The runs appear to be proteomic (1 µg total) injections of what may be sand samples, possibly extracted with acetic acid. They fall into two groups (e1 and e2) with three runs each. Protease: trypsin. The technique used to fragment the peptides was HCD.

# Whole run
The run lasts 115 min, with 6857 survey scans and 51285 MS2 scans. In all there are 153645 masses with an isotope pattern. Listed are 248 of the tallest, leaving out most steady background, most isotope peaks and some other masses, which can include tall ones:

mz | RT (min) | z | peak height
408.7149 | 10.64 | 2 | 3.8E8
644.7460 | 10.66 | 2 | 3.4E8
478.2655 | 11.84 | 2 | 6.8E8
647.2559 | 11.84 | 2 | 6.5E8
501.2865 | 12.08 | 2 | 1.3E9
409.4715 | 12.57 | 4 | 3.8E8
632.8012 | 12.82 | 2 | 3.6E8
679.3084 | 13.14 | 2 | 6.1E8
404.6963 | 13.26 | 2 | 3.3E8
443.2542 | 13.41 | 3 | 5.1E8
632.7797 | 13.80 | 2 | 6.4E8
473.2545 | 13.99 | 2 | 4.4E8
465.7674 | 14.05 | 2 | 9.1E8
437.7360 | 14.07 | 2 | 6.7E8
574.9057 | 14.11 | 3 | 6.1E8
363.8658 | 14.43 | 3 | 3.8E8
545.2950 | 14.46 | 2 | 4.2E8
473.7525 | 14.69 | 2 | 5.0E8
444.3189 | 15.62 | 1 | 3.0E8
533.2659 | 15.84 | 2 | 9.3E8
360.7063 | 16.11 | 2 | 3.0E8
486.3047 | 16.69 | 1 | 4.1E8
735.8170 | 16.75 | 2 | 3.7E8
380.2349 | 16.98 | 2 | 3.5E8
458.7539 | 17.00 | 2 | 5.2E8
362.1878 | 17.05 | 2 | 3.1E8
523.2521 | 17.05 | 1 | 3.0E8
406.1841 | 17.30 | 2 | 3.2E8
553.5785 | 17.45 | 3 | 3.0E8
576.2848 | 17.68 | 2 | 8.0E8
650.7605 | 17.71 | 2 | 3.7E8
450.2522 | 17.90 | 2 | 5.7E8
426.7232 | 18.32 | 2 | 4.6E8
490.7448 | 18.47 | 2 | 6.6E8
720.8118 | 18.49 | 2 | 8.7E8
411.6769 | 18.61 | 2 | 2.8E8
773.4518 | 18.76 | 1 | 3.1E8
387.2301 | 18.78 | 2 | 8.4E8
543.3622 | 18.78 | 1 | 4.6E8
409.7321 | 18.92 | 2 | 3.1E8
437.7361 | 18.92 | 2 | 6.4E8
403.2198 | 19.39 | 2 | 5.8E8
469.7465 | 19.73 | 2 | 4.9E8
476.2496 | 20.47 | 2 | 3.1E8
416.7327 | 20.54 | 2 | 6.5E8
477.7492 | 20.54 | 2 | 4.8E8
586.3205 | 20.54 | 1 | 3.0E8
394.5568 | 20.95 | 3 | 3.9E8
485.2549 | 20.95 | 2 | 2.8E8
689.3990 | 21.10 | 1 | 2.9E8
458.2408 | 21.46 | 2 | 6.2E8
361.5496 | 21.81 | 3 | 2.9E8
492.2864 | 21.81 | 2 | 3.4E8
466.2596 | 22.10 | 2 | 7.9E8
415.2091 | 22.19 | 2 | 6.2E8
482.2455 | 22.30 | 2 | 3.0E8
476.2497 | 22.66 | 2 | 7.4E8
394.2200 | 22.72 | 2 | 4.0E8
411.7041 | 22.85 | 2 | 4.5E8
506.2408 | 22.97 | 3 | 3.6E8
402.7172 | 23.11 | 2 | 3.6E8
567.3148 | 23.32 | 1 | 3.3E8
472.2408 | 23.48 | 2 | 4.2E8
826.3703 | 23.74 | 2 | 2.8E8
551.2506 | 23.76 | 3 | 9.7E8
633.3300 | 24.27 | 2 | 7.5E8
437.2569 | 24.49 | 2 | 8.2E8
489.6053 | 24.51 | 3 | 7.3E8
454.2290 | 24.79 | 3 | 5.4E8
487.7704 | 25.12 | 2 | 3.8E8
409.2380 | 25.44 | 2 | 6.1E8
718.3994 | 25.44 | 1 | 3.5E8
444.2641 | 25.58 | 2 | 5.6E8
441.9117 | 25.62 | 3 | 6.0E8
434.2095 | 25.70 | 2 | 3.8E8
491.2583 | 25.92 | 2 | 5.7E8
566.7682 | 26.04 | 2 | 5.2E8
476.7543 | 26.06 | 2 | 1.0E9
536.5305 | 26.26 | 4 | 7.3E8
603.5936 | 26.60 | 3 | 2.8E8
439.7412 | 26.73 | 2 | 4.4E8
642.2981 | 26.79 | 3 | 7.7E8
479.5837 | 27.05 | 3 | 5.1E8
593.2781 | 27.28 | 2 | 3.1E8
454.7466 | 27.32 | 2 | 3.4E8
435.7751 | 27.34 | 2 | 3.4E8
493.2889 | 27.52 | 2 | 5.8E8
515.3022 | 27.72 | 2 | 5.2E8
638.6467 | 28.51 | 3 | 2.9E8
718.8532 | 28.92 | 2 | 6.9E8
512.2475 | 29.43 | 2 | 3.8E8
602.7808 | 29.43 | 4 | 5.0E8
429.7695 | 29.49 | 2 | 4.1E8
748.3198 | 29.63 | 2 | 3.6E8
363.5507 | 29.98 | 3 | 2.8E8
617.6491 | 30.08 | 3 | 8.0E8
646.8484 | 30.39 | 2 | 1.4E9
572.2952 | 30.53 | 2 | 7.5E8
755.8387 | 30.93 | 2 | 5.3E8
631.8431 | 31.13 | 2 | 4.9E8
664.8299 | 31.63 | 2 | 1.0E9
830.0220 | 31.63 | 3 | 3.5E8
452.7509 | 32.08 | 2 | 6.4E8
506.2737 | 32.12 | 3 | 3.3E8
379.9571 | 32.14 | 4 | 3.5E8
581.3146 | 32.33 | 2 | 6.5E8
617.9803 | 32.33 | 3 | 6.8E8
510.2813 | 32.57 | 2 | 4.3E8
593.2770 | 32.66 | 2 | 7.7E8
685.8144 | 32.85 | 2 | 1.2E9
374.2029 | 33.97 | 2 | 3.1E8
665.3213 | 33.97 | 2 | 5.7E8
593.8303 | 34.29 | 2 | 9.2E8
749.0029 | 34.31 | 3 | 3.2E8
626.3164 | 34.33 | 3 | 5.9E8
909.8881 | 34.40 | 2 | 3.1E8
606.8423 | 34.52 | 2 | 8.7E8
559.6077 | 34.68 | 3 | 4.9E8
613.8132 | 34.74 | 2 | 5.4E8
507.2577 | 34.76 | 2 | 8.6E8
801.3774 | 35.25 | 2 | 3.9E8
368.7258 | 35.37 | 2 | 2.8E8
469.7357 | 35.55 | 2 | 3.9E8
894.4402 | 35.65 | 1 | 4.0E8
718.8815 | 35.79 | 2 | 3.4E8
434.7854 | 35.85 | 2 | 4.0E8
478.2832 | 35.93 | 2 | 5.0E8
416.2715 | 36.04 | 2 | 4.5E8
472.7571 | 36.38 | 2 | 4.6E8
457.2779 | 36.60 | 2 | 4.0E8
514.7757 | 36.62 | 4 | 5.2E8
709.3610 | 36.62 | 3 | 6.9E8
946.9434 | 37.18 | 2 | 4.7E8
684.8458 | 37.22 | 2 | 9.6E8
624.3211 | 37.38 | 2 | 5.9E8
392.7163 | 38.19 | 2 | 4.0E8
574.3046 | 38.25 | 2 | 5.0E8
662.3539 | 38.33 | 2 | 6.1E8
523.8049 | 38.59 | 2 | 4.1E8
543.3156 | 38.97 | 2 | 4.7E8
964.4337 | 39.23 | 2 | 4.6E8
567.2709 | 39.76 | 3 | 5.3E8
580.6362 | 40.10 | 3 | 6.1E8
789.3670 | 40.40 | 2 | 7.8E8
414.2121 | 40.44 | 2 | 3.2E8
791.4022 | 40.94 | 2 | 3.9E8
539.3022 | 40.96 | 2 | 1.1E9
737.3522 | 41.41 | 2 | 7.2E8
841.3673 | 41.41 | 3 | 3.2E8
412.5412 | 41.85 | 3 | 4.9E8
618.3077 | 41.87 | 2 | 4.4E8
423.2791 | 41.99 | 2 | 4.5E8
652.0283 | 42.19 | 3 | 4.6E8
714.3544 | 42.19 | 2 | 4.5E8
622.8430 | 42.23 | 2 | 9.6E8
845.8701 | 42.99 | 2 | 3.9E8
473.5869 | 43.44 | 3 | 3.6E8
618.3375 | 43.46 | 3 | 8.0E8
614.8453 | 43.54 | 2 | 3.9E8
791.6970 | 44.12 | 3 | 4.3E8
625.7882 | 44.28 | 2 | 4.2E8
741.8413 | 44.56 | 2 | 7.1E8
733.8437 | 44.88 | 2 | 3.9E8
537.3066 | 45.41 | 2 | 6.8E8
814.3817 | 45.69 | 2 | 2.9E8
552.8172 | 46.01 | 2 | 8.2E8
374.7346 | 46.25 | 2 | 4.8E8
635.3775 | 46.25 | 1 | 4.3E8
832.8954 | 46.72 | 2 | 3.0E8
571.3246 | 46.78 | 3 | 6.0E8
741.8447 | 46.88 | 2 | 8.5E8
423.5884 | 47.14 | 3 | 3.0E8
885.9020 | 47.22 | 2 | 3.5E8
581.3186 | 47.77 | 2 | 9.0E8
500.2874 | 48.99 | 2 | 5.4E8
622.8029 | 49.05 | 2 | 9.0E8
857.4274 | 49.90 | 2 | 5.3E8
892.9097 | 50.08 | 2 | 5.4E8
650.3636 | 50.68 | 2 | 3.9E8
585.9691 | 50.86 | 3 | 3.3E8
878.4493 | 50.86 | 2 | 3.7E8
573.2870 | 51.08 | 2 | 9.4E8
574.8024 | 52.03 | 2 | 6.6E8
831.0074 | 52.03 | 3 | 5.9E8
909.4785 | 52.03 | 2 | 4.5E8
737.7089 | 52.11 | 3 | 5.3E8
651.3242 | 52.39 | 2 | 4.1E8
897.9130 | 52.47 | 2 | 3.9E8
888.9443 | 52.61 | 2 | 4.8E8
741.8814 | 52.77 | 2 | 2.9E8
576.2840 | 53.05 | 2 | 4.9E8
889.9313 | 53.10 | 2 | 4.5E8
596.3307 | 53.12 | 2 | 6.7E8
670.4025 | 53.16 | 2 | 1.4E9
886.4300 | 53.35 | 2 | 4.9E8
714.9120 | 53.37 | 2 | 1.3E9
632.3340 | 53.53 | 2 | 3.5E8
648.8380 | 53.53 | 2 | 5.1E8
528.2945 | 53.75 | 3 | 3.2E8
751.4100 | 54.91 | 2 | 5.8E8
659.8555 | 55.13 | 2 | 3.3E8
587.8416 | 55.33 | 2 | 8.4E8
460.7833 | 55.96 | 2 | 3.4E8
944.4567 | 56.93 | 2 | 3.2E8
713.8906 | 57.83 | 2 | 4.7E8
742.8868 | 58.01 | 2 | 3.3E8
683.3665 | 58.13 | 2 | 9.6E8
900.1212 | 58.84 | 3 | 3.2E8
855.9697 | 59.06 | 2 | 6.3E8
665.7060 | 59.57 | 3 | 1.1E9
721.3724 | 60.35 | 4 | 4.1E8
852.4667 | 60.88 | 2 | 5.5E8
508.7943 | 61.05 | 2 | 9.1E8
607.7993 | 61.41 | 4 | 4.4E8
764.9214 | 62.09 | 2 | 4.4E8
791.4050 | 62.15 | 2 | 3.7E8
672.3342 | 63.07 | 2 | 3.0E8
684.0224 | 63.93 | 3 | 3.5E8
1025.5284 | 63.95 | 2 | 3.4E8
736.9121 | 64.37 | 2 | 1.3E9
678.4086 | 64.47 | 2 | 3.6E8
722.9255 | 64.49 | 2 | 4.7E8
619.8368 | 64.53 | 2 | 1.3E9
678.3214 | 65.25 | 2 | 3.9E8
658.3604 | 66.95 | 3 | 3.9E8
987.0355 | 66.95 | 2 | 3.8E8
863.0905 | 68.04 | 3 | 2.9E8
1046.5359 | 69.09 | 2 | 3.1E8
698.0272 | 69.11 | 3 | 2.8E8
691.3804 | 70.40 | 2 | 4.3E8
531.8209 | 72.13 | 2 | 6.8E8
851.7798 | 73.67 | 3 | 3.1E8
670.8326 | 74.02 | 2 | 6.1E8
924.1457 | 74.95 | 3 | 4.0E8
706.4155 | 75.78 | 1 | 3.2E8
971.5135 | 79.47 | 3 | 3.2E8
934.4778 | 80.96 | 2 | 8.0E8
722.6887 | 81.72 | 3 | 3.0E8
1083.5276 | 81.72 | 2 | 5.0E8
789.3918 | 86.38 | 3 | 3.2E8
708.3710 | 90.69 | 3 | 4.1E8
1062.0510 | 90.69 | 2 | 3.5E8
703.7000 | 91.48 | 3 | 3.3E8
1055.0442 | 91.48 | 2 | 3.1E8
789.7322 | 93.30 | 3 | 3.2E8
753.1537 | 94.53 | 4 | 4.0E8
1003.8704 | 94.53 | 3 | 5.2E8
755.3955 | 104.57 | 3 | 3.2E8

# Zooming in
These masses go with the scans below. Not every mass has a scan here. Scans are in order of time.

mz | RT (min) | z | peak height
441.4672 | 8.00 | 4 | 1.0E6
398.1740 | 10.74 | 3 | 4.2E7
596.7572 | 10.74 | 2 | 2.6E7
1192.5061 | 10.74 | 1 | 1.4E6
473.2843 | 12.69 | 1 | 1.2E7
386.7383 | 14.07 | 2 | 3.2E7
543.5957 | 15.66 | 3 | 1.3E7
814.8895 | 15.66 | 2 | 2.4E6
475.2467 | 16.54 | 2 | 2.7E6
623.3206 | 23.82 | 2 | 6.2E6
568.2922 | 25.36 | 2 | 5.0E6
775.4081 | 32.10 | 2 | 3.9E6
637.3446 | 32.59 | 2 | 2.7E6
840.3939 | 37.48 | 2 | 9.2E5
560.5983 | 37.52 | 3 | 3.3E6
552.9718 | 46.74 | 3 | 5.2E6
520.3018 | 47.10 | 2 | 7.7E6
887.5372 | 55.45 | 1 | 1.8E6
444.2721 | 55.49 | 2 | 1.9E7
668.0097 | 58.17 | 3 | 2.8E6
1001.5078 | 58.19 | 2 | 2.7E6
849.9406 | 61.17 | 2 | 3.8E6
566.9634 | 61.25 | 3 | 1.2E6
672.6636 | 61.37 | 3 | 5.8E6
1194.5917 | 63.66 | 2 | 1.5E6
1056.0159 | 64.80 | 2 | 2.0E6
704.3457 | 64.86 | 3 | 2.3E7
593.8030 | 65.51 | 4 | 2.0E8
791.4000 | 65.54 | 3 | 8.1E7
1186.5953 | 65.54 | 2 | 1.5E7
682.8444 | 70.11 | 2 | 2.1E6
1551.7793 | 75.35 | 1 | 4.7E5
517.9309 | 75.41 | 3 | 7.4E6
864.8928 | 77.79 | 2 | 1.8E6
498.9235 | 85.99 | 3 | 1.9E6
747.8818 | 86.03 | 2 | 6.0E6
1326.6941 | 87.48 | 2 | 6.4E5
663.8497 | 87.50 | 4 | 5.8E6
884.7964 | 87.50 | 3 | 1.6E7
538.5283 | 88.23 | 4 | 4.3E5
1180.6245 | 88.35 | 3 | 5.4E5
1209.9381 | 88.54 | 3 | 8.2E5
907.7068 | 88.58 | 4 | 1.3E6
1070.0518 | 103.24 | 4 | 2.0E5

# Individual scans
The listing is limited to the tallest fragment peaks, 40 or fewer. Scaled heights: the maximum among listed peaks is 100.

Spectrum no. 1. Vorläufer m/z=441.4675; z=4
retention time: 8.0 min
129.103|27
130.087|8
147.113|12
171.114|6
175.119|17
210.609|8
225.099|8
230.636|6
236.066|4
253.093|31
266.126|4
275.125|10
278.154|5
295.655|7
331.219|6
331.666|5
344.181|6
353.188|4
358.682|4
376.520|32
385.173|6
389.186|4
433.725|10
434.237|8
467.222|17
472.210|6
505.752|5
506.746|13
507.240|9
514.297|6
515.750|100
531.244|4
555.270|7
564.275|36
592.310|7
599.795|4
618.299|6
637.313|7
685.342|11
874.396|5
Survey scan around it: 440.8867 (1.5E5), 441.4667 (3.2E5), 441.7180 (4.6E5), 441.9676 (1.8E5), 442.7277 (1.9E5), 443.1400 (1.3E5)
First choice: DHKPSAPPTNEEERR (prob. 99%)
Fragment assignments: {"515.750": "y8++", "564.275": "y9++", "376.520": "y9+++", "253.093": "b2", "467.222": "y7++", "175.119": "y1", "506.746": "y8-H2O++", "507.240": "y8-NH3++", "225.099": "a2", "555.270": "y9-H2O++", "618.299": "b6-H2O", "331.219": "y2", "230.636": "y3++", "599.795": "y10++"}

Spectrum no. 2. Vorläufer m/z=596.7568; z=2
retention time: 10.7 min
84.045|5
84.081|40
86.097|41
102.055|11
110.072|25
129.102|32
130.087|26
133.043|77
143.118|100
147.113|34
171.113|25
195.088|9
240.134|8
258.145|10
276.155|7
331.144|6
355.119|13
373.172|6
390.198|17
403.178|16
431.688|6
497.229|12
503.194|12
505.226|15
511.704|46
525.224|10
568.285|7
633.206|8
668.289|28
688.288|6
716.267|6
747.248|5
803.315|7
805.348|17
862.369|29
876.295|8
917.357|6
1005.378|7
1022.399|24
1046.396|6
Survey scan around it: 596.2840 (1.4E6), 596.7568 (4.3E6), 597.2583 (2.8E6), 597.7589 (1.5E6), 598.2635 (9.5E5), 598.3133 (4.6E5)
First choice: GLC(cam)GHYDNEK (prob. 99%)
Fragment assignments: {"143.118": "a2", "133.043": "imm(C(cam))", "511.704": "y8++", "86.097": "imm(L/I)", "84.081": "imm(K-NH3)", "147.113": "y1", "129.102": "y1-H2O", "862.369": "y7", "668.289": "y5", "130.087": "y1-NH3", "110.072": "imm(H)", "171.113": "b2", "1022.399": "y8", "805.348": "y6", "390.198": "y3", "403.178": "y6++", "505.226": "y4", "355.119": "internal C(cam)GH", "503.194": "y8-NH3++", "497.229": "a5", "102.055": "imm(E)", "258.145": "y2-H2O", "525.224": "b5", "195.088": "internal GH", "803.315": "b7", "1005.378": "y8-NH3", "276.155": "y2", "431.688": "y7++", "1046.396": "b9", "688.288": "b6", "331.144": "b3", "917.357": "b8", "373.172": "y3-NH3", "84.045": "imm(E-H2O)"}

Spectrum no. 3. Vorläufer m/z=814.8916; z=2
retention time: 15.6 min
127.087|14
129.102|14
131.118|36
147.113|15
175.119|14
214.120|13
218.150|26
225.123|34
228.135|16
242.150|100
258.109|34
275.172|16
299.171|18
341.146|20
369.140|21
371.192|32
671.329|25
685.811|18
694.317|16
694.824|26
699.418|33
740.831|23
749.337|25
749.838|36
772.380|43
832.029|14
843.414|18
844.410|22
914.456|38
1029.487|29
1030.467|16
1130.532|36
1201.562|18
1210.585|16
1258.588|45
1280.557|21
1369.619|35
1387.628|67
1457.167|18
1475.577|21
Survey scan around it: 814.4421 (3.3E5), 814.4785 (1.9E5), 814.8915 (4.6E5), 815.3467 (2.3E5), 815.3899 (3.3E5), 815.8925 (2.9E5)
First choice: IQEGATDAATHNAMAK (prob. 99%)
Fragment assignments: {"242.150": "b2", "1387.628": "y14", "1258.588": "y13", "772.380": "y7", "914.456": "y9", "749.838": "y15-NH3++", "1130.532": "y11", "1369.619": "y14-H2O", "258.109": "internal QE", "225.123": "b2-NH3", "371.192": "b3", "1029.487": "y10", "218.150": "y2", "694.824": "y14++ isotope", "671.329": "y6", "749.337": "y15-H2O++", "843.414": "y8", "1201.562": "y12", "694.317": "y14++", "147.113": "y1", "129.102": "y1-H2O"}

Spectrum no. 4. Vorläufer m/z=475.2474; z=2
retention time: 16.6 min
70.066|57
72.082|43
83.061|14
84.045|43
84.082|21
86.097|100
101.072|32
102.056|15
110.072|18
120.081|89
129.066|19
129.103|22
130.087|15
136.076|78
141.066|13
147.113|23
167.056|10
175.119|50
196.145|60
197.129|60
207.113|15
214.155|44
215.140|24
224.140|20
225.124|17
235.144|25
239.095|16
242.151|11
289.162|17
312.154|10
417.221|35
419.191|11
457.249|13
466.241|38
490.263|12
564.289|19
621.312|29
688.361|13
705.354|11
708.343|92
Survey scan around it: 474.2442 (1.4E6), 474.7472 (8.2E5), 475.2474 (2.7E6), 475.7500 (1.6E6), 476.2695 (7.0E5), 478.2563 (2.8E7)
First choice: QLSGFQNR (prob. 99%)
Fragment assignments: {"86.097": "imm(L/I)", "708.343": "y6", "120.081": "imm(F)", "175.119": "y1", "214.155": "a2", "84.045": "imm(Q-NH3)", "466.241": "precursor-H2O++", "417.221": "y3", "101.072": "a1", "621.312": "y5", "224.140": "b2-H2O", "564.289": "y4", "289.162": "y2", "225.124": "b2-NH3", "242.151": "b2", "312.154": "b3-NH3"}

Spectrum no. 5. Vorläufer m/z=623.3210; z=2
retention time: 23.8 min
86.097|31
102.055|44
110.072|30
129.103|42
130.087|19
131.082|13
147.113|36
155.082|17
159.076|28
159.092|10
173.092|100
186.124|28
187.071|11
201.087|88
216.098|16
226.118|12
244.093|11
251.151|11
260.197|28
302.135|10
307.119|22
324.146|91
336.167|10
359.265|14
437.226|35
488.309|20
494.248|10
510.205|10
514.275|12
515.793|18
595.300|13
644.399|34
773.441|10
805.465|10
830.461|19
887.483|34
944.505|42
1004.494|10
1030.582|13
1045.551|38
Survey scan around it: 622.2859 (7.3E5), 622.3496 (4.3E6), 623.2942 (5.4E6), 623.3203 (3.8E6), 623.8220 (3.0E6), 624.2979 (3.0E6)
First choice: AETGGGEGVEVLK (prob. 99%)
Fragment assignments: {"173.092": "a2", "201.087": "b2", "102.055": "imm(E)", "129.103": "y1-H2O", "944.505": "y10", "1045.551": "y11", "147.113": "y1", "644.399": "y6", "887.483": "y9", "86.097": "imm(L/I)", "260.197": "y2", "159.076": "internal TG", "488.309": "y4", "130.087": "y1-NH3", "830.461": "y8", "216.098": "internal TGG", "359.265": "y3", "131.082": "internal TG-CO", "514.275": "y11-H2O++", "244.093": "internal GGE", "187.071": "internal GE", "773.441": "y7", "302.135": "b3"}

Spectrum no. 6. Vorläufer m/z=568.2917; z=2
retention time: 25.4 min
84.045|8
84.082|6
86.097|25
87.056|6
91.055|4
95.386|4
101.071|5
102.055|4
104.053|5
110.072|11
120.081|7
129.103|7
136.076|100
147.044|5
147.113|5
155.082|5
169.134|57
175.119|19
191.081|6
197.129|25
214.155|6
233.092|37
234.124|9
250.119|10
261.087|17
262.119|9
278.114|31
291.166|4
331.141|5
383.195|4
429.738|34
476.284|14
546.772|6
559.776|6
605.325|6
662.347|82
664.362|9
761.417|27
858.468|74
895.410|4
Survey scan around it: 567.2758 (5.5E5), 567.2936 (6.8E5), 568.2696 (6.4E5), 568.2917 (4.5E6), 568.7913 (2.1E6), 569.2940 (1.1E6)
First choice: YNPVGESTLR (prob. 99%)
Fragment assignments: {"136.076": "imm(Y)", "662.347": "y6", "858.468": "y8", "169.134": "internal PV-CO", "429.738": "y8++", "278.114": "b2", "761.417": "y7", "86.097": "imm(L/I)", "197.129": "internal PV", "175.119": "y1", "261.087": "b2-NH3", "476.284": "y4", "250.119": "a2", "84.045": "imm(E-H2O)", "559.776": "precursor-NH3++", "87.056": "imm(N)", "605.325": "y5", "383.195": "internal PVGE", "102.055": "imm(E)"}

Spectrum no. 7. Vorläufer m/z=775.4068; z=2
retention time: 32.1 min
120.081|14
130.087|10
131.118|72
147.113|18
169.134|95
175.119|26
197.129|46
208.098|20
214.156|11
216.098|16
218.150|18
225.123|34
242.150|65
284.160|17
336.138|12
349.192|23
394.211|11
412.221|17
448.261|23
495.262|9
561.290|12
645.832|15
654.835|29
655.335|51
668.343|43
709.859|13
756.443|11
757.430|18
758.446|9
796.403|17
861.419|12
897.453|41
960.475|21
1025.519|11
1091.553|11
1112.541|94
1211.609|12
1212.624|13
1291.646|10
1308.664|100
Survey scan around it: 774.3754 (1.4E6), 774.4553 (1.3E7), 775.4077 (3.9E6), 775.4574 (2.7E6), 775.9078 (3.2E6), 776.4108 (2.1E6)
First choice: LQPVSQTQGYVMAK (prob. 99%)
Fragment assignments: {"1308.664": "y12", "169.134": "internal PV-CO", "1112.541": "y10", "242.150": "b2", "197.129": "internal PV", "668.343": "y6", "897.453": "y8", "225.123": "b2-NH3", "654.835": "y12++", "349.192": "y3", "448.261": "y4", "218.150": "y2", "147.113": "y1", "796.403": "y7", "284.160": "internal PVS", "412.221": "internal QPVS", "216.098": "internal SQ", "645.832": "y12-H2O++", "709.859": "y13-H2O++", "1211.609": "y11", "214.156": "a2", "1025.519": "y9", "130.087": "y1-NH3", "1291.646": "y12-NH3"}

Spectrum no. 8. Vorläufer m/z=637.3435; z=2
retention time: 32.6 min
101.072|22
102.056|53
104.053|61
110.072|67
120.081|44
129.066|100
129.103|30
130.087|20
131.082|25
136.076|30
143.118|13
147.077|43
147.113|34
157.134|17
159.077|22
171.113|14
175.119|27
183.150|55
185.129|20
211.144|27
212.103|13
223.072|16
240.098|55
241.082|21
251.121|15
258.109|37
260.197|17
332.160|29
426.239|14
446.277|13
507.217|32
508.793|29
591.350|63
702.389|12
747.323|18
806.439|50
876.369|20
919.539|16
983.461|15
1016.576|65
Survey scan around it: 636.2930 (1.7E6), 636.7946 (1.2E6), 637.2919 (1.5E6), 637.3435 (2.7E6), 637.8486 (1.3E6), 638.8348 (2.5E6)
First choice: EQPLSQPYALK (prob. 99%)
Fragment assignments: {"1016.576": "y9", "591.350": "y5", "240.098": "b2-H2O", "102.056": "a1", "806.439": "y7", "258.109": "b2", "147.113": "y1", "129.103": "y1-H2O", "136.076": "imm(Y)", "332.160": "internal PYA", "508.793": "y9++", "101.072": "imm(Q)", "241.082": "b2-NH3", "130.087": "y1-NH3", "260.197": "y2", "702.389": "y6-NH3"}

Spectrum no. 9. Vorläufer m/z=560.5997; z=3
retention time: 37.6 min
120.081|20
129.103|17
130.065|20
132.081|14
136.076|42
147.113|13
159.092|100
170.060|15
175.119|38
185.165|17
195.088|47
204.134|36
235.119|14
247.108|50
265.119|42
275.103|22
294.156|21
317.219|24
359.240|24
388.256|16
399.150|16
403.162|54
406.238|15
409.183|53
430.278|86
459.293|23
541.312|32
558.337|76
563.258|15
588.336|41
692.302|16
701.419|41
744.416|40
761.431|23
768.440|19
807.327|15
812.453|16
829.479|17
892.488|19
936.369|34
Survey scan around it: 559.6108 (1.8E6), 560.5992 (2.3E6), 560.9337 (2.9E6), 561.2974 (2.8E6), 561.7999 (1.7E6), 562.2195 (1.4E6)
First choice: GHVDPGEDEWQAAIR (prob. 99%)
Fragment assignments: {"159.092": "imm(W)", "430.278": "y4", "558.337": "y5", "409.183": "b4", "195.088": "b2", "744.416": "y6", "175.119": "y1", "936.369": "b9", "541.312": "y5-NH3", "359.240": "y3", "294.156": "b3", "399.150": "internal DPGE", "692.302": "b7", "807.327": "b8", "563.258": "b6"}
Probably mixed in: EYQLEAAIGK (2+), giving y1 147.113, y2 204.134, y3 317.219, y4 388.256, y5 459.293, y6 588.336, y7 701.419, y8 829.479

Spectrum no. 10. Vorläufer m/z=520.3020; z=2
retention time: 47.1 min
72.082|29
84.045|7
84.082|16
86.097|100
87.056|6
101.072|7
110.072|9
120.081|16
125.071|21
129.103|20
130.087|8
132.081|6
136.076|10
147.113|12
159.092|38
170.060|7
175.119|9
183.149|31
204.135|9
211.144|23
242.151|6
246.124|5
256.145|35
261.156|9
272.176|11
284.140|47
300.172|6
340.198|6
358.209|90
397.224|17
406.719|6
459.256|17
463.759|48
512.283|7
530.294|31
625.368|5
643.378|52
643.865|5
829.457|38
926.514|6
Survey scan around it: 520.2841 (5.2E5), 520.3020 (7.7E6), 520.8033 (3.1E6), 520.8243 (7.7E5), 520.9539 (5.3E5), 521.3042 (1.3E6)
First choice: LPWLATPGGK (prob. 99%)
Fragment assignments: {"86.097": "imm(L/I)", "358.209": "y4", "643.378": "y7", "463.759": "y9++", "284.140": "internal PW", "159.092": "imm(W)", "829.457": "y8", "256.145": "internal PW-CO", "183.149": "a2", "530.294": "y6", "211.144": "b2", "129.103": "y1-H2O", "459.256": "y5", "397.224": "b3", "84.082": "imm(K-NH3)", "147.113": "y1", "272.176": "internal WL-CO", "261.156": "y3", "204.135": "y2", "130.087": "y1-NH3", "512.283": "y6-H2O", "406.719": "y8-NH3++", "340.198": "y4-H2O", "926.514": "y9", "300.172": "internal WL", "625.368": "y7-H2O"}

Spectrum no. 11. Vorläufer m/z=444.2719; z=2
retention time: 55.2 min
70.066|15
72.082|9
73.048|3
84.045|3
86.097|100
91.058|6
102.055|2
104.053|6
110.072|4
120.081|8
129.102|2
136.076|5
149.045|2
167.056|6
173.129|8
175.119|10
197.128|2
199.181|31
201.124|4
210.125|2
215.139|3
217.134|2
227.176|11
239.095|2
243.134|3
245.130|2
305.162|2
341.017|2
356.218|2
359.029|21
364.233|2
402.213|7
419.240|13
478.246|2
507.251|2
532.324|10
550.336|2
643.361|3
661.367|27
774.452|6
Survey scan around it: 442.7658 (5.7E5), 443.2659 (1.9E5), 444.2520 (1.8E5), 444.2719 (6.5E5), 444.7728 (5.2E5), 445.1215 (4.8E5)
First choice: LLELMIR (prob. 99%)
Fragment assignments: {"86.097": "imm(L/I)", "199.181": "a2", "661.367": "y5", "419.240": "y3", "227.176": "b2", "532.324": "y4", "175.119": "y1", "402.213": "y3-NH3", "104.053": "imm(M)", "774.452": "y6", "243.134": "internal LE", "643.361": "y5-H2O", "215.139": "internal LE-CO", "84.045": "imm(E-H2O)", "217.134": "internal LM-CO", "245.130": "internal LM", "356.218": "b3", "102.055": "imm(E)"}

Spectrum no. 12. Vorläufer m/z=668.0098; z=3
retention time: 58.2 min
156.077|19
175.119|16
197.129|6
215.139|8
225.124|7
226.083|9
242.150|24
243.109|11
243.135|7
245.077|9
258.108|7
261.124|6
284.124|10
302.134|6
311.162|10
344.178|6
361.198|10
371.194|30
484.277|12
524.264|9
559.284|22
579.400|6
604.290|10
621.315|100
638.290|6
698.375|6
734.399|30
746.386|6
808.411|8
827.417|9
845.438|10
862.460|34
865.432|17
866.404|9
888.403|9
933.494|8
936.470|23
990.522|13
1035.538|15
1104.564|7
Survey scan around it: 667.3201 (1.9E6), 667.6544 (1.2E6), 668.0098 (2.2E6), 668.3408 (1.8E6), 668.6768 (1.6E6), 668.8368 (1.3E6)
First choice: IQEIVDEANGAQLPYWR (prob. 99%)
Fragment assignments: {"621.315": "y4", "862.460": "y6", "734.399": "y5", "371.194": "b3", "242.150": "b2", "175.119": "y1", "990.522": "y8", "484.277": "b4", "243.109": "internal ANG", "604.290": "y4-NH3", "311.162": "y4++", "361.198": "y2", "845.438": "y6-NH3", "245.077": "internal DE", "827.417": "b7", "524.264": "y3", "215.139": "internal EI-CO", "933.494": "y7", "258.108": "internal QE", "1104.564": "y9", "225.124": "b2-NH3", "243.135": "internal EI", "261.124": "internal PY", "698.375": "b6"}

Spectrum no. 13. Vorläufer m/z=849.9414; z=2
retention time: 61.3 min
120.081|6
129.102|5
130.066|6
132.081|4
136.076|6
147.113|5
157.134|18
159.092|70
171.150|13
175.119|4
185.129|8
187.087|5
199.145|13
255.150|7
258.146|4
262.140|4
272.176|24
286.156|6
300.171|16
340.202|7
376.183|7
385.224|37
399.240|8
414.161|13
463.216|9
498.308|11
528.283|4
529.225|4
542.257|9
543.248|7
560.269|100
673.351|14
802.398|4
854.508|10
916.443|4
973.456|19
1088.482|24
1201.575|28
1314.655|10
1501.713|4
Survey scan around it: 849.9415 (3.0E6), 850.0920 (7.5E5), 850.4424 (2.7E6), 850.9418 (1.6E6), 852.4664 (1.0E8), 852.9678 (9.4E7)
First choice: VVWLLDGNELPSNDK (prob. 99%)
Fragment assignments: {"560.269": "y5", "159.092": "imm(W)", "385.224": "b3", "1201.575": "y11", "272.176": "internal WL-CO", "1088.482": "y10", "973.456": "y9", "300.171": "internal WL", "673.351": "y6", "171.150": "a2", "414.161": "internal PSND", "199.145": "b2", "498.308": "b4", "1314.655": "y12", "463.216": "y4", "542.257": "y5-H2O", "399.240": "internal VWL", "376.183": "y3", "286.156": "internal VW", "147.113": "y1", "129.102": "y1-H2O", "528.283": "internal WLLD", "802.398": "y7", "262.140": "y2", "916.443": "y8"}

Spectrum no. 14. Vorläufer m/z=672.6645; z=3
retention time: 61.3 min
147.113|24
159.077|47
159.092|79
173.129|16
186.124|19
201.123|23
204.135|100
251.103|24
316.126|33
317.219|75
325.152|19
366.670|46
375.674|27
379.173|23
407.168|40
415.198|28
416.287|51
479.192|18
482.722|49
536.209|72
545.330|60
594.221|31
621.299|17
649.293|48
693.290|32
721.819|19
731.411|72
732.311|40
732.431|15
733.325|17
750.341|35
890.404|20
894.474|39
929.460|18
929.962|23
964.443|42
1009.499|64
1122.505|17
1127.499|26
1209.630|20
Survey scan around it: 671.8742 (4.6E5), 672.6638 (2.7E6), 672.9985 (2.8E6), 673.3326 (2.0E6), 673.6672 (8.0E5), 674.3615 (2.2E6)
First choice: SAPDGHELTVDYWEVIGK (prob. 99%)
Fragment assignments: {"204.135": "y2", "159.092": "imm(W)", "317.219": "y3", "731.411": "y6", "536.209": "internal PDGHE", "1009.499": "y8", "545.330": "y5", "416.287": "y4", "649.293": "internal PDGHEL", "159.077": "b2", "407.168": "internal PDGH", "894.474": "y7", "594.221": "internal DYWE", "415.198": "internal WEV", "147.113": "y1", "201.123": "internal TV", "929.962": "y16++ isotope", "890.404": "b9-H2O", "186.124": "y2-H2O", "929.460": "y16++", "479.192": "internal YWE", "1122.505": "b11", "173.129": "internal TV-CO"}

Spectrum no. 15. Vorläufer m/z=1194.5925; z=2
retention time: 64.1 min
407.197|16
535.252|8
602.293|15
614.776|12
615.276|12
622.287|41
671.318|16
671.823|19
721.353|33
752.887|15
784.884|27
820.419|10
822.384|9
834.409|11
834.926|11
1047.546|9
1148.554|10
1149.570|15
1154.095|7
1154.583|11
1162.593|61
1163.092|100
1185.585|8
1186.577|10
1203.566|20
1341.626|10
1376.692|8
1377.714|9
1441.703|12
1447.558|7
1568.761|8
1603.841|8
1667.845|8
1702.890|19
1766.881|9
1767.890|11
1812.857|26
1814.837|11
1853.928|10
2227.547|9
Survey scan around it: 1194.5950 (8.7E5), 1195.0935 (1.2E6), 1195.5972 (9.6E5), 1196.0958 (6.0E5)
First choice: M(ox)MHTRPEESLLVQVVSQMEK (prob. 65%); alternatively MM(ox)HTRPEESLLVQVVSQMEK (prob. 25%)
The peaks do not settle the modification site.
Fragment assignments (first sequence): {"1163.092": "precursor-CH4SO++ isotope", "1162.593": "precursor-CH4SO++", "622.287": "y5", "721.353": "y6", "784.884": "b13++", "671.823": "b11++ isotope", "1702.890": "b15-CH4SO", "671.318": "b11++", "407.197": "y3", "615.276": "b10++ isotope", "614.776": "b10++", "834.409": "b14++", "1767.890": "b15 isotope", "820.419": "y7", "1853.928": "b16", "1341.626": "b11", "1047.546": "y9", "1766.881": "b15", "535.252": "y4", "1568.761": "b13", "1185.585": "precursor-H2O++", "1667.845": "b14", "1376.692": "b12-CH4SO"}

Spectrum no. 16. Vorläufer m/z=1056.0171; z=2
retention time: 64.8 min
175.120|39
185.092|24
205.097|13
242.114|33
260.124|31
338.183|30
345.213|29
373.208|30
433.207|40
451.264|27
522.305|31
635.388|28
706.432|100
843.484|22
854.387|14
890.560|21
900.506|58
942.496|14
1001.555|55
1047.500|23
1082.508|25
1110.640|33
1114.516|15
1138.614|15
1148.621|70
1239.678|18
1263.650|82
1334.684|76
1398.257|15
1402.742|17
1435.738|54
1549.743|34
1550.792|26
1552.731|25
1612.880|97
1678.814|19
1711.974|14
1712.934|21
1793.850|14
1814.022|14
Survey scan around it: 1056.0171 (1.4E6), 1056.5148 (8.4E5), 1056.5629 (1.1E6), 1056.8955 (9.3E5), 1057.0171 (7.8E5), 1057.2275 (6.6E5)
First choice: FGLDENTADFTGHALALYR (prob. 99%)
Fragment assignments: {"706.432": "y6", "1263.650": "y11", "1334.684": "y12", "1148.621": "y10", "900.506": "y8", "1001.555": "y9", "1435.738": "y13", "433.207": "b4", "175.120": "y1", "522.305": "y4", "338.183": "y2", "635.388": "y5", "451.264": "y3", "1047.500": "precursor-NH3++", "843.484": "y7", "1678.814": "y15", "1793.850": "y16", "205.097": "b2"}

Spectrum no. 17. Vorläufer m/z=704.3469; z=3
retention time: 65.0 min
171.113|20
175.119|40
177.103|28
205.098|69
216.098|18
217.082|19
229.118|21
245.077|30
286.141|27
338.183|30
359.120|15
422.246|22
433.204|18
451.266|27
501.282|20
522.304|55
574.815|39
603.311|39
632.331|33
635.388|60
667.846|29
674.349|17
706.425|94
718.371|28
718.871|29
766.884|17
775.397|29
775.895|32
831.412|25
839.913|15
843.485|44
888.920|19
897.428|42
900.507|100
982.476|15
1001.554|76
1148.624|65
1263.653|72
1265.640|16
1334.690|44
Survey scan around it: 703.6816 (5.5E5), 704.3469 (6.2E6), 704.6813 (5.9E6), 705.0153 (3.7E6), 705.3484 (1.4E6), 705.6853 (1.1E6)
The same neutral mass as scan 16, in a different charge state and at about the same time. The peaks in common include scan 16's y5, y6, y7, y8, y9, y10, y11 and y12.
First choice: FGLDENTADFTGHALALYR (prob. 99%)
Fragment assignments: {"900.507": "y8", "706.425": "y6", "1001.554": "y9", "1263.653": "y11", "205.098": "b2", "1148.624": "y10", "635.388": "y5", "522.304": "y4", "1334.690": "y12", "843.485": "y7", "897.428": "y16++", "175.119": "y1", "574.815": "y10++", "632.331": "y11++", "775.895": "y14++ isotope", "245.077": "internal DE", "338.183": "y2", "667.846": "y12++", "718.871": "y13++ isotope", "775.397": "y14++", "177.103": "a2", "718.371": "y13++", "451.266": "y3", "286.141": "internal GLD", "422.246": "y7++", "229.118": "internal LD", "501.282": "y9++", "171.113": "internal GL", "888.920": "y16-NH3++", "217.082": "internal DE-CO", "433.204": "b4", "216.098": "internal NT", "766.884": "y14-NH3++", "839.913": "y15++", "982.476": "y18++", "359.120": "internal DEN"}

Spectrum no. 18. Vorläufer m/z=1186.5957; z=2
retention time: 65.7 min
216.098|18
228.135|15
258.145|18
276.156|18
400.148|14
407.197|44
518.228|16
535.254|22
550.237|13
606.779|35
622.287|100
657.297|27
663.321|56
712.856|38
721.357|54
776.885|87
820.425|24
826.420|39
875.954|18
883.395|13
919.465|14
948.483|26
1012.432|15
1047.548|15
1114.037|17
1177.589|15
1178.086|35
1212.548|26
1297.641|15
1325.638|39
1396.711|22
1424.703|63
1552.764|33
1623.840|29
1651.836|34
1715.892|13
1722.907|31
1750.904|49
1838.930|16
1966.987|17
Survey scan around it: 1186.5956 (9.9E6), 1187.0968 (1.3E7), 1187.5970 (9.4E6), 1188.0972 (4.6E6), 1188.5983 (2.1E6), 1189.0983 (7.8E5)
First choice: MMHTRPEESLLVQVVSQMEK (prob. 99%)
Fragment assignments: {"622.287": "y5", "776.885": "b13++", "1424.703": "b12", "663.321": "b11++", "721.357": "y6", "1750.904": "b15", "407.197": "y3", "1325.638": "b11", "826.420": "b14++", "712.856": "b12++", "1178.086": "precursor-NH3++", "606.779": "b10++", "1651.836": "b14", "1552.764": "b13", "1722.907": "a15", "1623.840": "a14", "657.297": "b5", "1212.548": "b10", "948.483": "y8", "820.425": "y7", "535.254": "y4", "1396.711": "a12", "258.145": "y2-H2O", "276.156": "y2", "875.954": "b15++", "216.098": "internal SQ", "518.228": "y4-NH3", "1177.589": "precursor-H2O++", "228.135": "internal VQ", "1012.432": "b8", "1047.548": "y9", "1297.641": "a11", "400.148": "b3", "919.465": "b16++", "1715.892": "y15", "883.395": "b7"}

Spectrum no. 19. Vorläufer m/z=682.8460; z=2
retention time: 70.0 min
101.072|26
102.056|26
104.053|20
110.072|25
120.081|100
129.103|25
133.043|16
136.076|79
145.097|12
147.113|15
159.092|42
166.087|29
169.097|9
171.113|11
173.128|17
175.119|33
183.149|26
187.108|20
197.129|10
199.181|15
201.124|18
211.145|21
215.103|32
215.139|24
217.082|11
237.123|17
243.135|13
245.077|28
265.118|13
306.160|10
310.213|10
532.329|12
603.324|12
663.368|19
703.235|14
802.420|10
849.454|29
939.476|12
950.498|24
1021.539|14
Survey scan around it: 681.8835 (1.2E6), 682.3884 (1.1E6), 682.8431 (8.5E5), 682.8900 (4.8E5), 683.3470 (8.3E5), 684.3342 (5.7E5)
First choice: VDEATWMLLMR (prob. 90%)
Fragment assignments: {"159.092": "imm(W)", "175.119": "y1", "215.103": "b2", "849.454": "y6", "102.056": "imm(E)", "950.498": "y7", "187.108": "a2", "104.053": "imm(M)", "663.368": "y5", "1021.539": "y8", "532.329": "y4", "306.160": "y2"}

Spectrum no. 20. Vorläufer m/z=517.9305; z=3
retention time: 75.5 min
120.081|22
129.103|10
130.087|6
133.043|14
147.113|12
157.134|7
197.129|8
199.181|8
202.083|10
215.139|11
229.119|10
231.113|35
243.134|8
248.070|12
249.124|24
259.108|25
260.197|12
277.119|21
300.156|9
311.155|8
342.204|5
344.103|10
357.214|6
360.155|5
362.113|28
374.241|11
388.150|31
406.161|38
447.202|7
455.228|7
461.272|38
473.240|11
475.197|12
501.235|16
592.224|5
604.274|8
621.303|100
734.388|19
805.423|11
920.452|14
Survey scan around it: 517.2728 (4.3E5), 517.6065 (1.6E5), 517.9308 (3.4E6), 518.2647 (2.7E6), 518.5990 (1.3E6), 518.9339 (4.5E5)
First choice: EFEIIDALC(cam)SNLK (prob. 99%)
Fragment assignments: {"621.303": "y5", "406.161": "b3", "461.272": "y4", "388.150": "b3-H2O", "362.113": "internal C(cam)SN", "259.108": "b2-H2O", "249.124": "a2", "120.081": "imm(F)", "277.119": "b2", "734.388": "y6", "501.235": "b4-H2O", "133.043": "imm(C(cam))", "920.452": "y8", "260.197": "y2", "147.113": "y1", "248.070": "internal C(cam)S", "475.197": "internal LC(cam)SN", "805.423": "y7", "215.139": "internal EI-CO", "374.241": "y3", "344.103": "internal C(cam)SN-H2O", "229.119": "internal ID", "202.083": "internal SN", "129.103": "y1-H2O", "300.156": "internal IDA", "604.274": "y5-NH3", "243.134": "internal EI", "311.155": "y5++", "357.214": "y3-NH3", "130.087": "y1-NH3", "342.204": "internal IID"}

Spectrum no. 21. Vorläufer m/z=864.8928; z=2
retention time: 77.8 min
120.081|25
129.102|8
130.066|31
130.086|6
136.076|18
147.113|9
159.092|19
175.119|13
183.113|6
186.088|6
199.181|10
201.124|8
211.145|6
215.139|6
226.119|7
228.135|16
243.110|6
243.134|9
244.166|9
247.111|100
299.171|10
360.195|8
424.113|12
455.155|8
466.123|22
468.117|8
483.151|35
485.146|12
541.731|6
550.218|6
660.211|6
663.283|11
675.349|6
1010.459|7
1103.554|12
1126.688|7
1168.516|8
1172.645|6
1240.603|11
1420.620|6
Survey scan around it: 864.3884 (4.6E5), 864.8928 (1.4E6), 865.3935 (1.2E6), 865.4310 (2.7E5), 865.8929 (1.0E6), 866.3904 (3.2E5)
First choice: unassigned

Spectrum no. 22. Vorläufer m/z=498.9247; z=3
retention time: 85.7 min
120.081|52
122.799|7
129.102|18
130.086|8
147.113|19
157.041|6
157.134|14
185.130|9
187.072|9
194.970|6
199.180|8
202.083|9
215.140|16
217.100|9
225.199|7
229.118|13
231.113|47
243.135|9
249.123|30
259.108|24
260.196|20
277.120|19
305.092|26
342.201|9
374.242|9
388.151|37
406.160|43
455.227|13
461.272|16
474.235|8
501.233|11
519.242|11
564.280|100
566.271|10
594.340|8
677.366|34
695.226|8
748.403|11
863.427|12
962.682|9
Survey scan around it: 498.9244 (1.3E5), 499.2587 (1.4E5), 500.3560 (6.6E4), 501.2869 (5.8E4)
Relative to scan 20, this peptide measures about 57.02 Da lighter. Shared peaks include scan 20's b2, b3, y1, y2, y3 and y4. Shifted by that mass: that scan's y5 to 564.280, y6 to 677.366, y7 to 748.403, y8 to 863.427.
First choice: EFEIIDALCSNLK (prob. 99%)
Fragment assignments: {"564.280": "y5", "120.081": "imm(F)", "406.160": "b3", "388.151": "b3-H2O", "677.366": "y6", "249.123": "a2", "305.092": "internal CSN", "259.108": "b2-H2O", "260.196": "y2", "277.120": "b2", "147.113": "y1", "129.102": "y1-H2O", "461.272": "y4", "215.140": "internal EI-CO", "157.134": "internal AL-CO", "229.118": "internal ID", "863.427": "y8", "519.242": "b4", "501.233": "b4-H2O", "748.403": "y7", "243.135": "internal EI", "187.072": "internal DA", "217.100": "internal LC", "185.130": "internal AL", "374.242": "y3", "342.201": "internal IID", "202.083": "internal SN", "130.086": "y1-NH3"}

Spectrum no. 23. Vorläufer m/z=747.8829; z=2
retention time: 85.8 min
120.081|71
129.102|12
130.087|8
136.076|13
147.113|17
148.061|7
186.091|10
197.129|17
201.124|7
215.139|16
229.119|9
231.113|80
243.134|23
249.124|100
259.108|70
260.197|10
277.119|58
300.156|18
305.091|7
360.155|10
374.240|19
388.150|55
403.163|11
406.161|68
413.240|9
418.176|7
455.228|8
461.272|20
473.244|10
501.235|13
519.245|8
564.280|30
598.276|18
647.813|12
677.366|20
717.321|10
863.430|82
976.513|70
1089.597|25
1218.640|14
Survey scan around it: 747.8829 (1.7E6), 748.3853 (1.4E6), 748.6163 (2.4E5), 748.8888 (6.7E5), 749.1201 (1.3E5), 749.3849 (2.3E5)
Same neutral mass as scan 22, in a different charge state and at about the same time. Shared peaks include scan 22's b4, y1, y2, y3, y4, y5, y6 and y8.
First choice: EFEIIDALCSNLK (prob. 99%)
Fragment assignments: {"249.124": "a2", "863.430": "y8", "120.081": "imm(F)", "976.513": "y9", "259.108": "b2-H2O", "406.161": "b3", "277.119": "b2", "388.150": "b3-H2O", "564.280": "y5", "1089.597": "y10", "243.134": "internal EI", "461.272": "y4", "677.366": "y6", "374.240": "y3", "300.156": "internal IDA", "147.113": "y1", "215.139": "internal EI-CO", "1218.640": "y11", "501.235": "b4-H2O", "129.102": "y1-H2O", "403.163": "internal DALC", "260.197": "y2", "413.240": "internal IIDA", "229.119": "internal ID", "130.087": "y1-NH3", "519.245": "b4", "305.091": "internal CSN", "418.176": "internal LCSN", "201.124": "internal ID-CO"}

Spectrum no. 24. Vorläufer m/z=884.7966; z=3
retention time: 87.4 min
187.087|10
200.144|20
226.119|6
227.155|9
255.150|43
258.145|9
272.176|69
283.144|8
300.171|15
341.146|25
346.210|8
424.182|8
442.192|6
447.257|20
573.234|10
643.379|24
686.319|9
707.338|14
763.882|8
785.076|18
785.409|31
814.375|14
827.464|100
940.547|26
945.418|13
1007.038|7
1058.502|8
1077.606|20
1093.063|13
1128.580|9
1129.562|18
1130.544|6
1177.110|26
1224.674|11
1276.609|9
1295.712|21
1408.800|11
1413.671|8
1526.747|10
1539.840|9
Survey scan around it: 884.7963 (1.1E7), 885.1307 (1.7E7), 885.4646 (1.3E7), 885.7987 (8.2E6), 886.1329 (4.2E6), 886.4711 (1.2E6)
First choice: WLPAGDTMLQMIAFHLPSPVTAQK (prob. 99%)
Fragment assignments: {"827.464": "y8", "272.176": "a2", "785.409": "y22+++ isotope", "1177.110": "y22++", "940.547": "y9", "341.146": "internal PAGD", "643.379": "y6", "1295.712": "y12", "447.257": "y4", "1077.606": "y10", "785.076": "y22+++", "300.171": "b2", "1093.063": "y20++", "1224.674": "y11", "1408.800": "y13", "573.234": "internal PAGDTM", "1128.580": "y21++", "1539.840": "y14", "258.145": "y2-NH3", "346.210": "y3", "1007.038": "y18++", "226.119": "internal PAG", "442.192": "internal PAGDT"}

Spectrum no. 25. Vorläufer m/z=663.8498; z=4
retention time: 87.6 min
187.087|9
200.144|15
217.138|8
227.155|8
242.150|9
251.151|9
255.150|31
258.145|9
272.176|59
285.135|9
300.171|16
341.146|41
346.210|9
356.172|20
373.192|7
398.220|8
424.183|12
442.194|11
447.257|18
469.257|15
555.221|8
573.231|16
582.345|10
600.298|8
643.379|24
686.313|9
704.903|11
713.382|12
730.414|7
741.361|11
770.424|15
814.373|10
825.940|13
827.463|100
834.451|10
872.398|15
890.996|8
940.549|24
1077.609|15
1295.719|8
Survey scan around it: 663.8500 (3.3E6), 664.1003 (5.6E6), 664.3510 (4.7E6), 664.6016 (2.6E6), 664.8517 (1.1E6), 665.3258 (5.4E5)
Same neutral mass as scan 24, at another charge and at about the same time. Recurring here: that scan's b2, y3, y4, y6, y8, y9, y10 and y12.
First choice: WLPAGDTMLQMIAFHLPSPVTAQK (prob. 99%)
Fragment assignments: {"827.463": "y8", "272.176": "a2", "341.146": "internal PAGD", "643.379": "y6", "940.549": "y9", "356.172": "internal AFH", "447.257": "y4", "573.231": "internal PAGDTM", "300.171": "b2", "1077.609": "y10", "469.257": "internal IAFH", "872.398": "b8", "770.424": "y14++", "825.940": "y15-NH3++", "713.382": "y7-NH3", "704.903": "y13++", "442.194": "internal PAGDT", "741.361": "b7", "834.451": "y15++", "258.145": "y2-NH3", "242.150": "internal LQ", "285.135": "internal FH", "346.210": "y3", "251.151": "internal HL", "398.220": "internal FHL", "890.996": "y16++", "1295.719": "y12", "373.192": "internal MLQ", "730.414": "y7"}

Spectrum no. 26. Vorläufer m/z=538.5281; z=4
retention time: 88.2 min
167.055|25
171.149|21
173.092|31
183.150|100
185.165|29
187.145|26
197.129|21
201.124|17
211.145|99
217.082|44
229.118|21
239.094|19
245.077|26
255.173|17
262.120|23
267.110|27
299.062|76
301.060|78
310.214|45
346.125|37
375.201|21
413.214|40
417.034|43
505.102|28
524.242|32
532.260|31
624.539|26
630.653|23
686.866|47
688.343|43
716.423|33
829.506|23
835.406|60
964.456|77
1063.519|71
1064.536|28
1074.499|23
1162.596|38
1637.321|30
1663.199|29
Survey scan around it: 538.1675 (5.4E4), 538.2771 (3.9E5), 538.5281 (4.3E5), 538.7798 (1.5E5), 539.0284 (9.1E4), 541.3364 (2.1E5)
First choice: ATITDEFPIVVEFFQHEK as its M+1 isotope (prob. 90%)
Fragment assignments: {"964.456": "y7", "1063.519": "y8", "835.406": "y6", "686.866": "y11++", "310.214": "internal PIV", "688.343": "y5", "413.214": "y3", "1162.596": "y9", "346.125": "internal TDE", "524.242": "y4-NH3", "173.092": "b2", "532.260": "y8++"}

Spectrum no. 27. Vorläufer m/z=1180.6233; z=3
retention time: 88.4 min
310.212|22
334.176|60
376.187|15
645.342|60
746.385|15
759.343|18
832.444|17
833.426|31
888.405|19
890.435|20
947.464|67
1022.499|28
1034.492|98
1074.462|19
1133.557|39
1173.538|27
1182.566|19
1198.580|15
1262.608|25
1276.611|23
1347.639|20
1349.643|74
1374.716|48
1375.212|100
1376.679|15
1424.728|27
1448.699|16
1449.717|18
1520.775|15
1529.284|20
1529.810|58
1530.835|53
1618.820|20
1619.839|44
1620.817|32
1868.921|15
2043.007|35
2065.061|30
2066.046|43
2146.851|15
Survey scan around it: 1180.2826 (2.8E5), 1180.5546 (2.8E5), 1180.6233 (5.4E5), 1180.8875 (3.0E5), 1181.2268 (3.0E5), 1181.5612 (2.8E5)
First choice: AVYFPIVPSSIGEIPVHISAIASQGGDAVEMNLR as its M+2 isotope (prob. 90%)
Fragment assignments: {"1375.212": "y27++ isotope", "947.464": "y8", "334.176": "b3", "1374.716": "y27++", "2065.061": "y20", "1276.611": "y12", "310.212": "internal PIV", "1529.284": "y30++", "1347.639": "y13", "832.444": "y7", "1520.775": "y30-NH3++", "1868.921": "y18"}

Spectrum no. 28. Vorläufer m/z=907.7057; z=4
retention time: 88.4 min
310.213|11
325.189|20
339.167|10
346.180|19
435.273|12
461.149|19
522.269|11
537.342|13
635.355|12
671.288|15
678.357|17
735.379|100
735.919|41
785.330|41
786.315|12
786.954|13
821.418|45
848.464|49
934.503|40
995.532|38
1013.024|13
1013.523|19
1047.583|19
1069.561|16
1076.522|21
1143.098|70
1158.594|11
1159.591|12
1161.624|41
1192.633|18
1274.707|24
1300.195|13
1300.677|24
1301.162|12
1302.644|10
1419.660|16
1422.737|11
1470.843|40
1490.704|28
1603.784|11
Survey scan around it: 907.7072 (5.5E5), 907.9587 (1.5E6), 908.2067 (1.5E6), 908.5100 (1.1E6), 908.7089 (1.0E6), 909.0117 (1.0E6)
First choice: TDEDPINPFSQVFILRPNNQGSYFIGNEIFR (prob. 99%)
Fragment assignments: {"735.379": "y6", "1143.098": "y19++", "848.464": "y7", "785.330": "b7", "995.532": "y8", "325.189": "internal PIN", "461.149": "b4", "1013.523": "y17++ isotope", "1192.633": "y20++", "678.357": "y5", "1069.561": "y18++", "671.288": "b6", "1013.024": "y17++", "1159.591": "y9 isotope", "435.273": "y3", "1158.594": "y9", "1603.784": "b14", "1302.644": "y11"}

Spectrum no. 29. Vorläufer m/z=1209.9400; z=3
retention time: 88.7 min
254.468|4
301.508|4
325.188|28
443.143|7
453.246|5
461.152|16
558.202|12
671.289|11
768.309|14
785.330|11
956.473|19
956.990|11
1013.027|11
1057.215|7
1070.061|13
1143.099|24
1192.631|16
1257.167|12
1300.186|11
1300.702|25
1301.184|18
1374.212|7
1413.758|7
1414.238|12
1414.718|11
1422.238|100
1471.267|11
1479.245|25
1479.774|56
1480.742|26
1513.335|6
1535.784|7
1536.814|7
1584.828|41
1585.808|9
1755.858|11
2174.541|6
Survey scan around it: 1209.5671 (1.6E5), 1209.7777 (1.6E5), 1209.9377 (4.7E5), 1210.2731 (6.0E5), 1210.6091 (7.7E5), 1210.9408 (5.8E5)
Same neutral mass as scan 28, in a different charge state and at about the same time. Shared peaks include that scan's b4, b6, b7, y17++, y19++ and y20++.
First choice: TDEDPINPFSQVFILRPNNQGSYFIGNEIFR (prob. 90%)
Fragment assignments: {"1422.238": "y24++", "325.188": "internal PIN", "1479.245": "y25++", "1143.099": "y19++", "956.473": "y16++", "461.152": "b4", "1192.631": "y20++", "768.309": "b7-NH3", "558.202": "b5", "671.289": "b6", "785.330": "b7", "1300.186": "y22++", "1755.858": "y15", "1013.027": "y17++", "443.143": "b4-H2O", "1535.784": "y26++"}

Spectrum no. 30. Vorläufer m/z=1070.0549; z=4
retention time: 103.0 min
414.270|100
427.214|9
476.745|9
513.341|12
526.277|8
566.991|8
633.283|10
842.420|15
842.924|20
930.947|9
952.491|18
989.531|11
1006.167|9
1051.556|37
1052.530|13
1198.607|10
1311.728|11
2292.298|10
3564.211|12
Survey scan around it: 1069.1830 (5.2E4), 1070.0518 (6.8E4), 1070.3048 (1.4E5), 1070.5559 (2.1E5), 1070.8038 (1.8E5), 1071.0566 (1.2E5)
First choice: AAIRDDNPVVFLENEILYGQSFPVGDEVLSDDFVVPIGK (prob. 60%); alternatively anything else (prob. 40%)
Fragment assignments: {"414.270": "y4", "1051.556": "b10", "842.924": "b15++ isotope", "952.491": "b9", "842.420": "b15++", "513.341": "y5", "989.531": "y9", "1311.728": "b12", "1198.607": "b11", "427.214": "b8++", "476.745": "b9++", "526.277": "b10++"}

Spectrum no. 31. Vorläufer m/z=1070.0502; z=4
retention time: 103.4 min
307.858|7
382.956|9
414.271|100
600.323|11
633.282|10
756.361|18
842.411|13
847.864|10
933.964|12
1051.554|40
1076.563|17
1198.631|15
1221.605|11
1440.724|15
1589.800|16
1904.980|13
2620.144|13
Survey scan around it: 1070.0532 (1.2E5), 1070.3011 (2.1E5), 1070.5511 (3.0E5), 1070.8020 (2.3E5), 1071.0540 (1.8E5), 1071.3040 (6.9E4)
First choice: AAIRDDNPVVFLENEILYGQSFPVGDEVLSDDFVVPIGK (prob. 60%); alternatively anything else (prob. 40%)
Fragment assignments: {"414.271": "y4", "1051.554": "b10", "756.361": "b7", "1076.563": "y10", "1589.800": "y15", "1440.724": "b13", "1198.631": "b11", "842.411": "b15++"}

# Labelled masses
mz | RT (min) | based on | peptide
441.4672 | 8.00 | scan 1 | DHKPSAPPTNEEERR
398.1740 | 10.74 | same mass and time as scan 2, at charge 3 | GLC(cam)GHYDNEK
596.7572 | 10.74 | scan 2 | GLC(cam)GHYDNEK
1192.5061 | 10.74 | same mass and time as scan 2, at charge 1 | GLC(cam)GHYDNEK
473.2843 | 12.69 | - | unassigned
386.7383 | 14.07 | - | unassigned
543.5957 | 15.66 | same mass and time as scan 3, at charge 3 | IQEGATDAATHNAMAK
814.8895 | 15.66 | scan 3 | IQEGATDAATHNAMAK
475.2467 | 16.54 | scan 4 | QLSGFQNR
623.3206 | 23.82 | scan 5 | AETGGGEGVEVLK
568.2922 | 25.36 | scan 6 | YNPVGESTLR
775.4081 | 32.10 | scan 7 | LQPVSQTQGYVMAK
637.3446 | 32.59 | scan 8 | EQPLSQPYALK
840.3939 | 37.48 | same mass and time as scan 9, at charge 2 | GHVDPGEDEWQAAIR
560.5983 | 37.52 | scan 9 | GHVDPGEDEWQAAIR
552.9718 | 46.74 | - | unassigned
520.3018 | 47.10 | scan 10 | LPWLATPGGK
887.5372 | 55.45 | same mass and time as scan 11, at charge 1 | LLELMIR
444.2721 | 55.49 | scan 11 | LLELMIR
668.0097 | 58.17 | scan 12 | IQEIVDEANGAQLPYWR
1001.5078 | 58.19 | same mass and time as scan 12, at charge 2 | IQEIVDEANGAQLPYWR
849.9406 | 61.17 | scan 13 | VVWLLDGNELPSNDK
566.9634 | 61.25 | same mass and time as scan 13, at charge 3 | VVWLLDGNELPSNDK
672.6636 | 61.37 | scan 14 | SAPDGHELTVDYWEVIGK
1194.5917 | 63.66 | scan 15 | M(ox)MHTRPEESLLVQVVSQMEK (site uncertain)
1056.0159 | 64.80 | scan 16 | FGLDENTADFTGHALALYR
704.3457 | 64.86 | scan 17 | FGLDENTADFTGHALALYR
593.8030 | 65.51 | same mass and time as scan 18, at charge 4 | MMHTRPEESLLVQVVSQMEK
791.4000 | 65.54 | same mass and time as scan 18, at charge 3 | MMHTRPEESLLVQVVSQMEK
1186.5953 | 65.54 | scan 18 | MMHTRPEESLLVQVVSQMEK
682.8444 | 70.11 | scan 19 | VDEATWMLLMR
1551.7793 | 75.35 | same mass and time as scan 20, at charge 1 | EFEIIDALC(cam)SNLK
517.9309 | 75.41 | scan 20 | EFEIIDALC(cam)SNLK
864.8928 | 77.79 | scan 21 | unassigned
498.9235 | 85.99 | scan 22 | EFEIIDALCSNLK
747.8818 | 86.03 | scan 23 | EFEIIDALCSNLK
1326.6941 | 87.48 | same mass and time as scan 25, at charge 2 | WLPAGDTMLQMIAFHLPSPVTAQK
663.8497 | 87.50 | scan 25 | WLPAGDTMLQMIAFHLPSPVTAQK
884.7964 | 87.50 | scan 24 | WLPAGDTMLQMIAFHLPSPVTAQK
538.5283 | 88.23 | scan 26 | ATITDEFPIVVEFFQHEK as its M+1 isotope
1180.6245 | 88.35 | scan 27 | AVYFPIVPSSIGEIPVHISAIASQGGDAVEMNLR as its M+2 isotope
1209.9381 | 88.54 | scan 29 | TDEDPINPFSQVFILRPNNQGSYFIGNEIFR
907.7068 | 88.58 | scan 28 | TDEDPINPFSQVFILRPNNQGSYFIGNEIFR
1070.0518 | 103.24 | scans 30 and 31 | AAIRDDNPVVFLENEILYGQSFPVGDEVLSDDFVVPIGK (uncertain)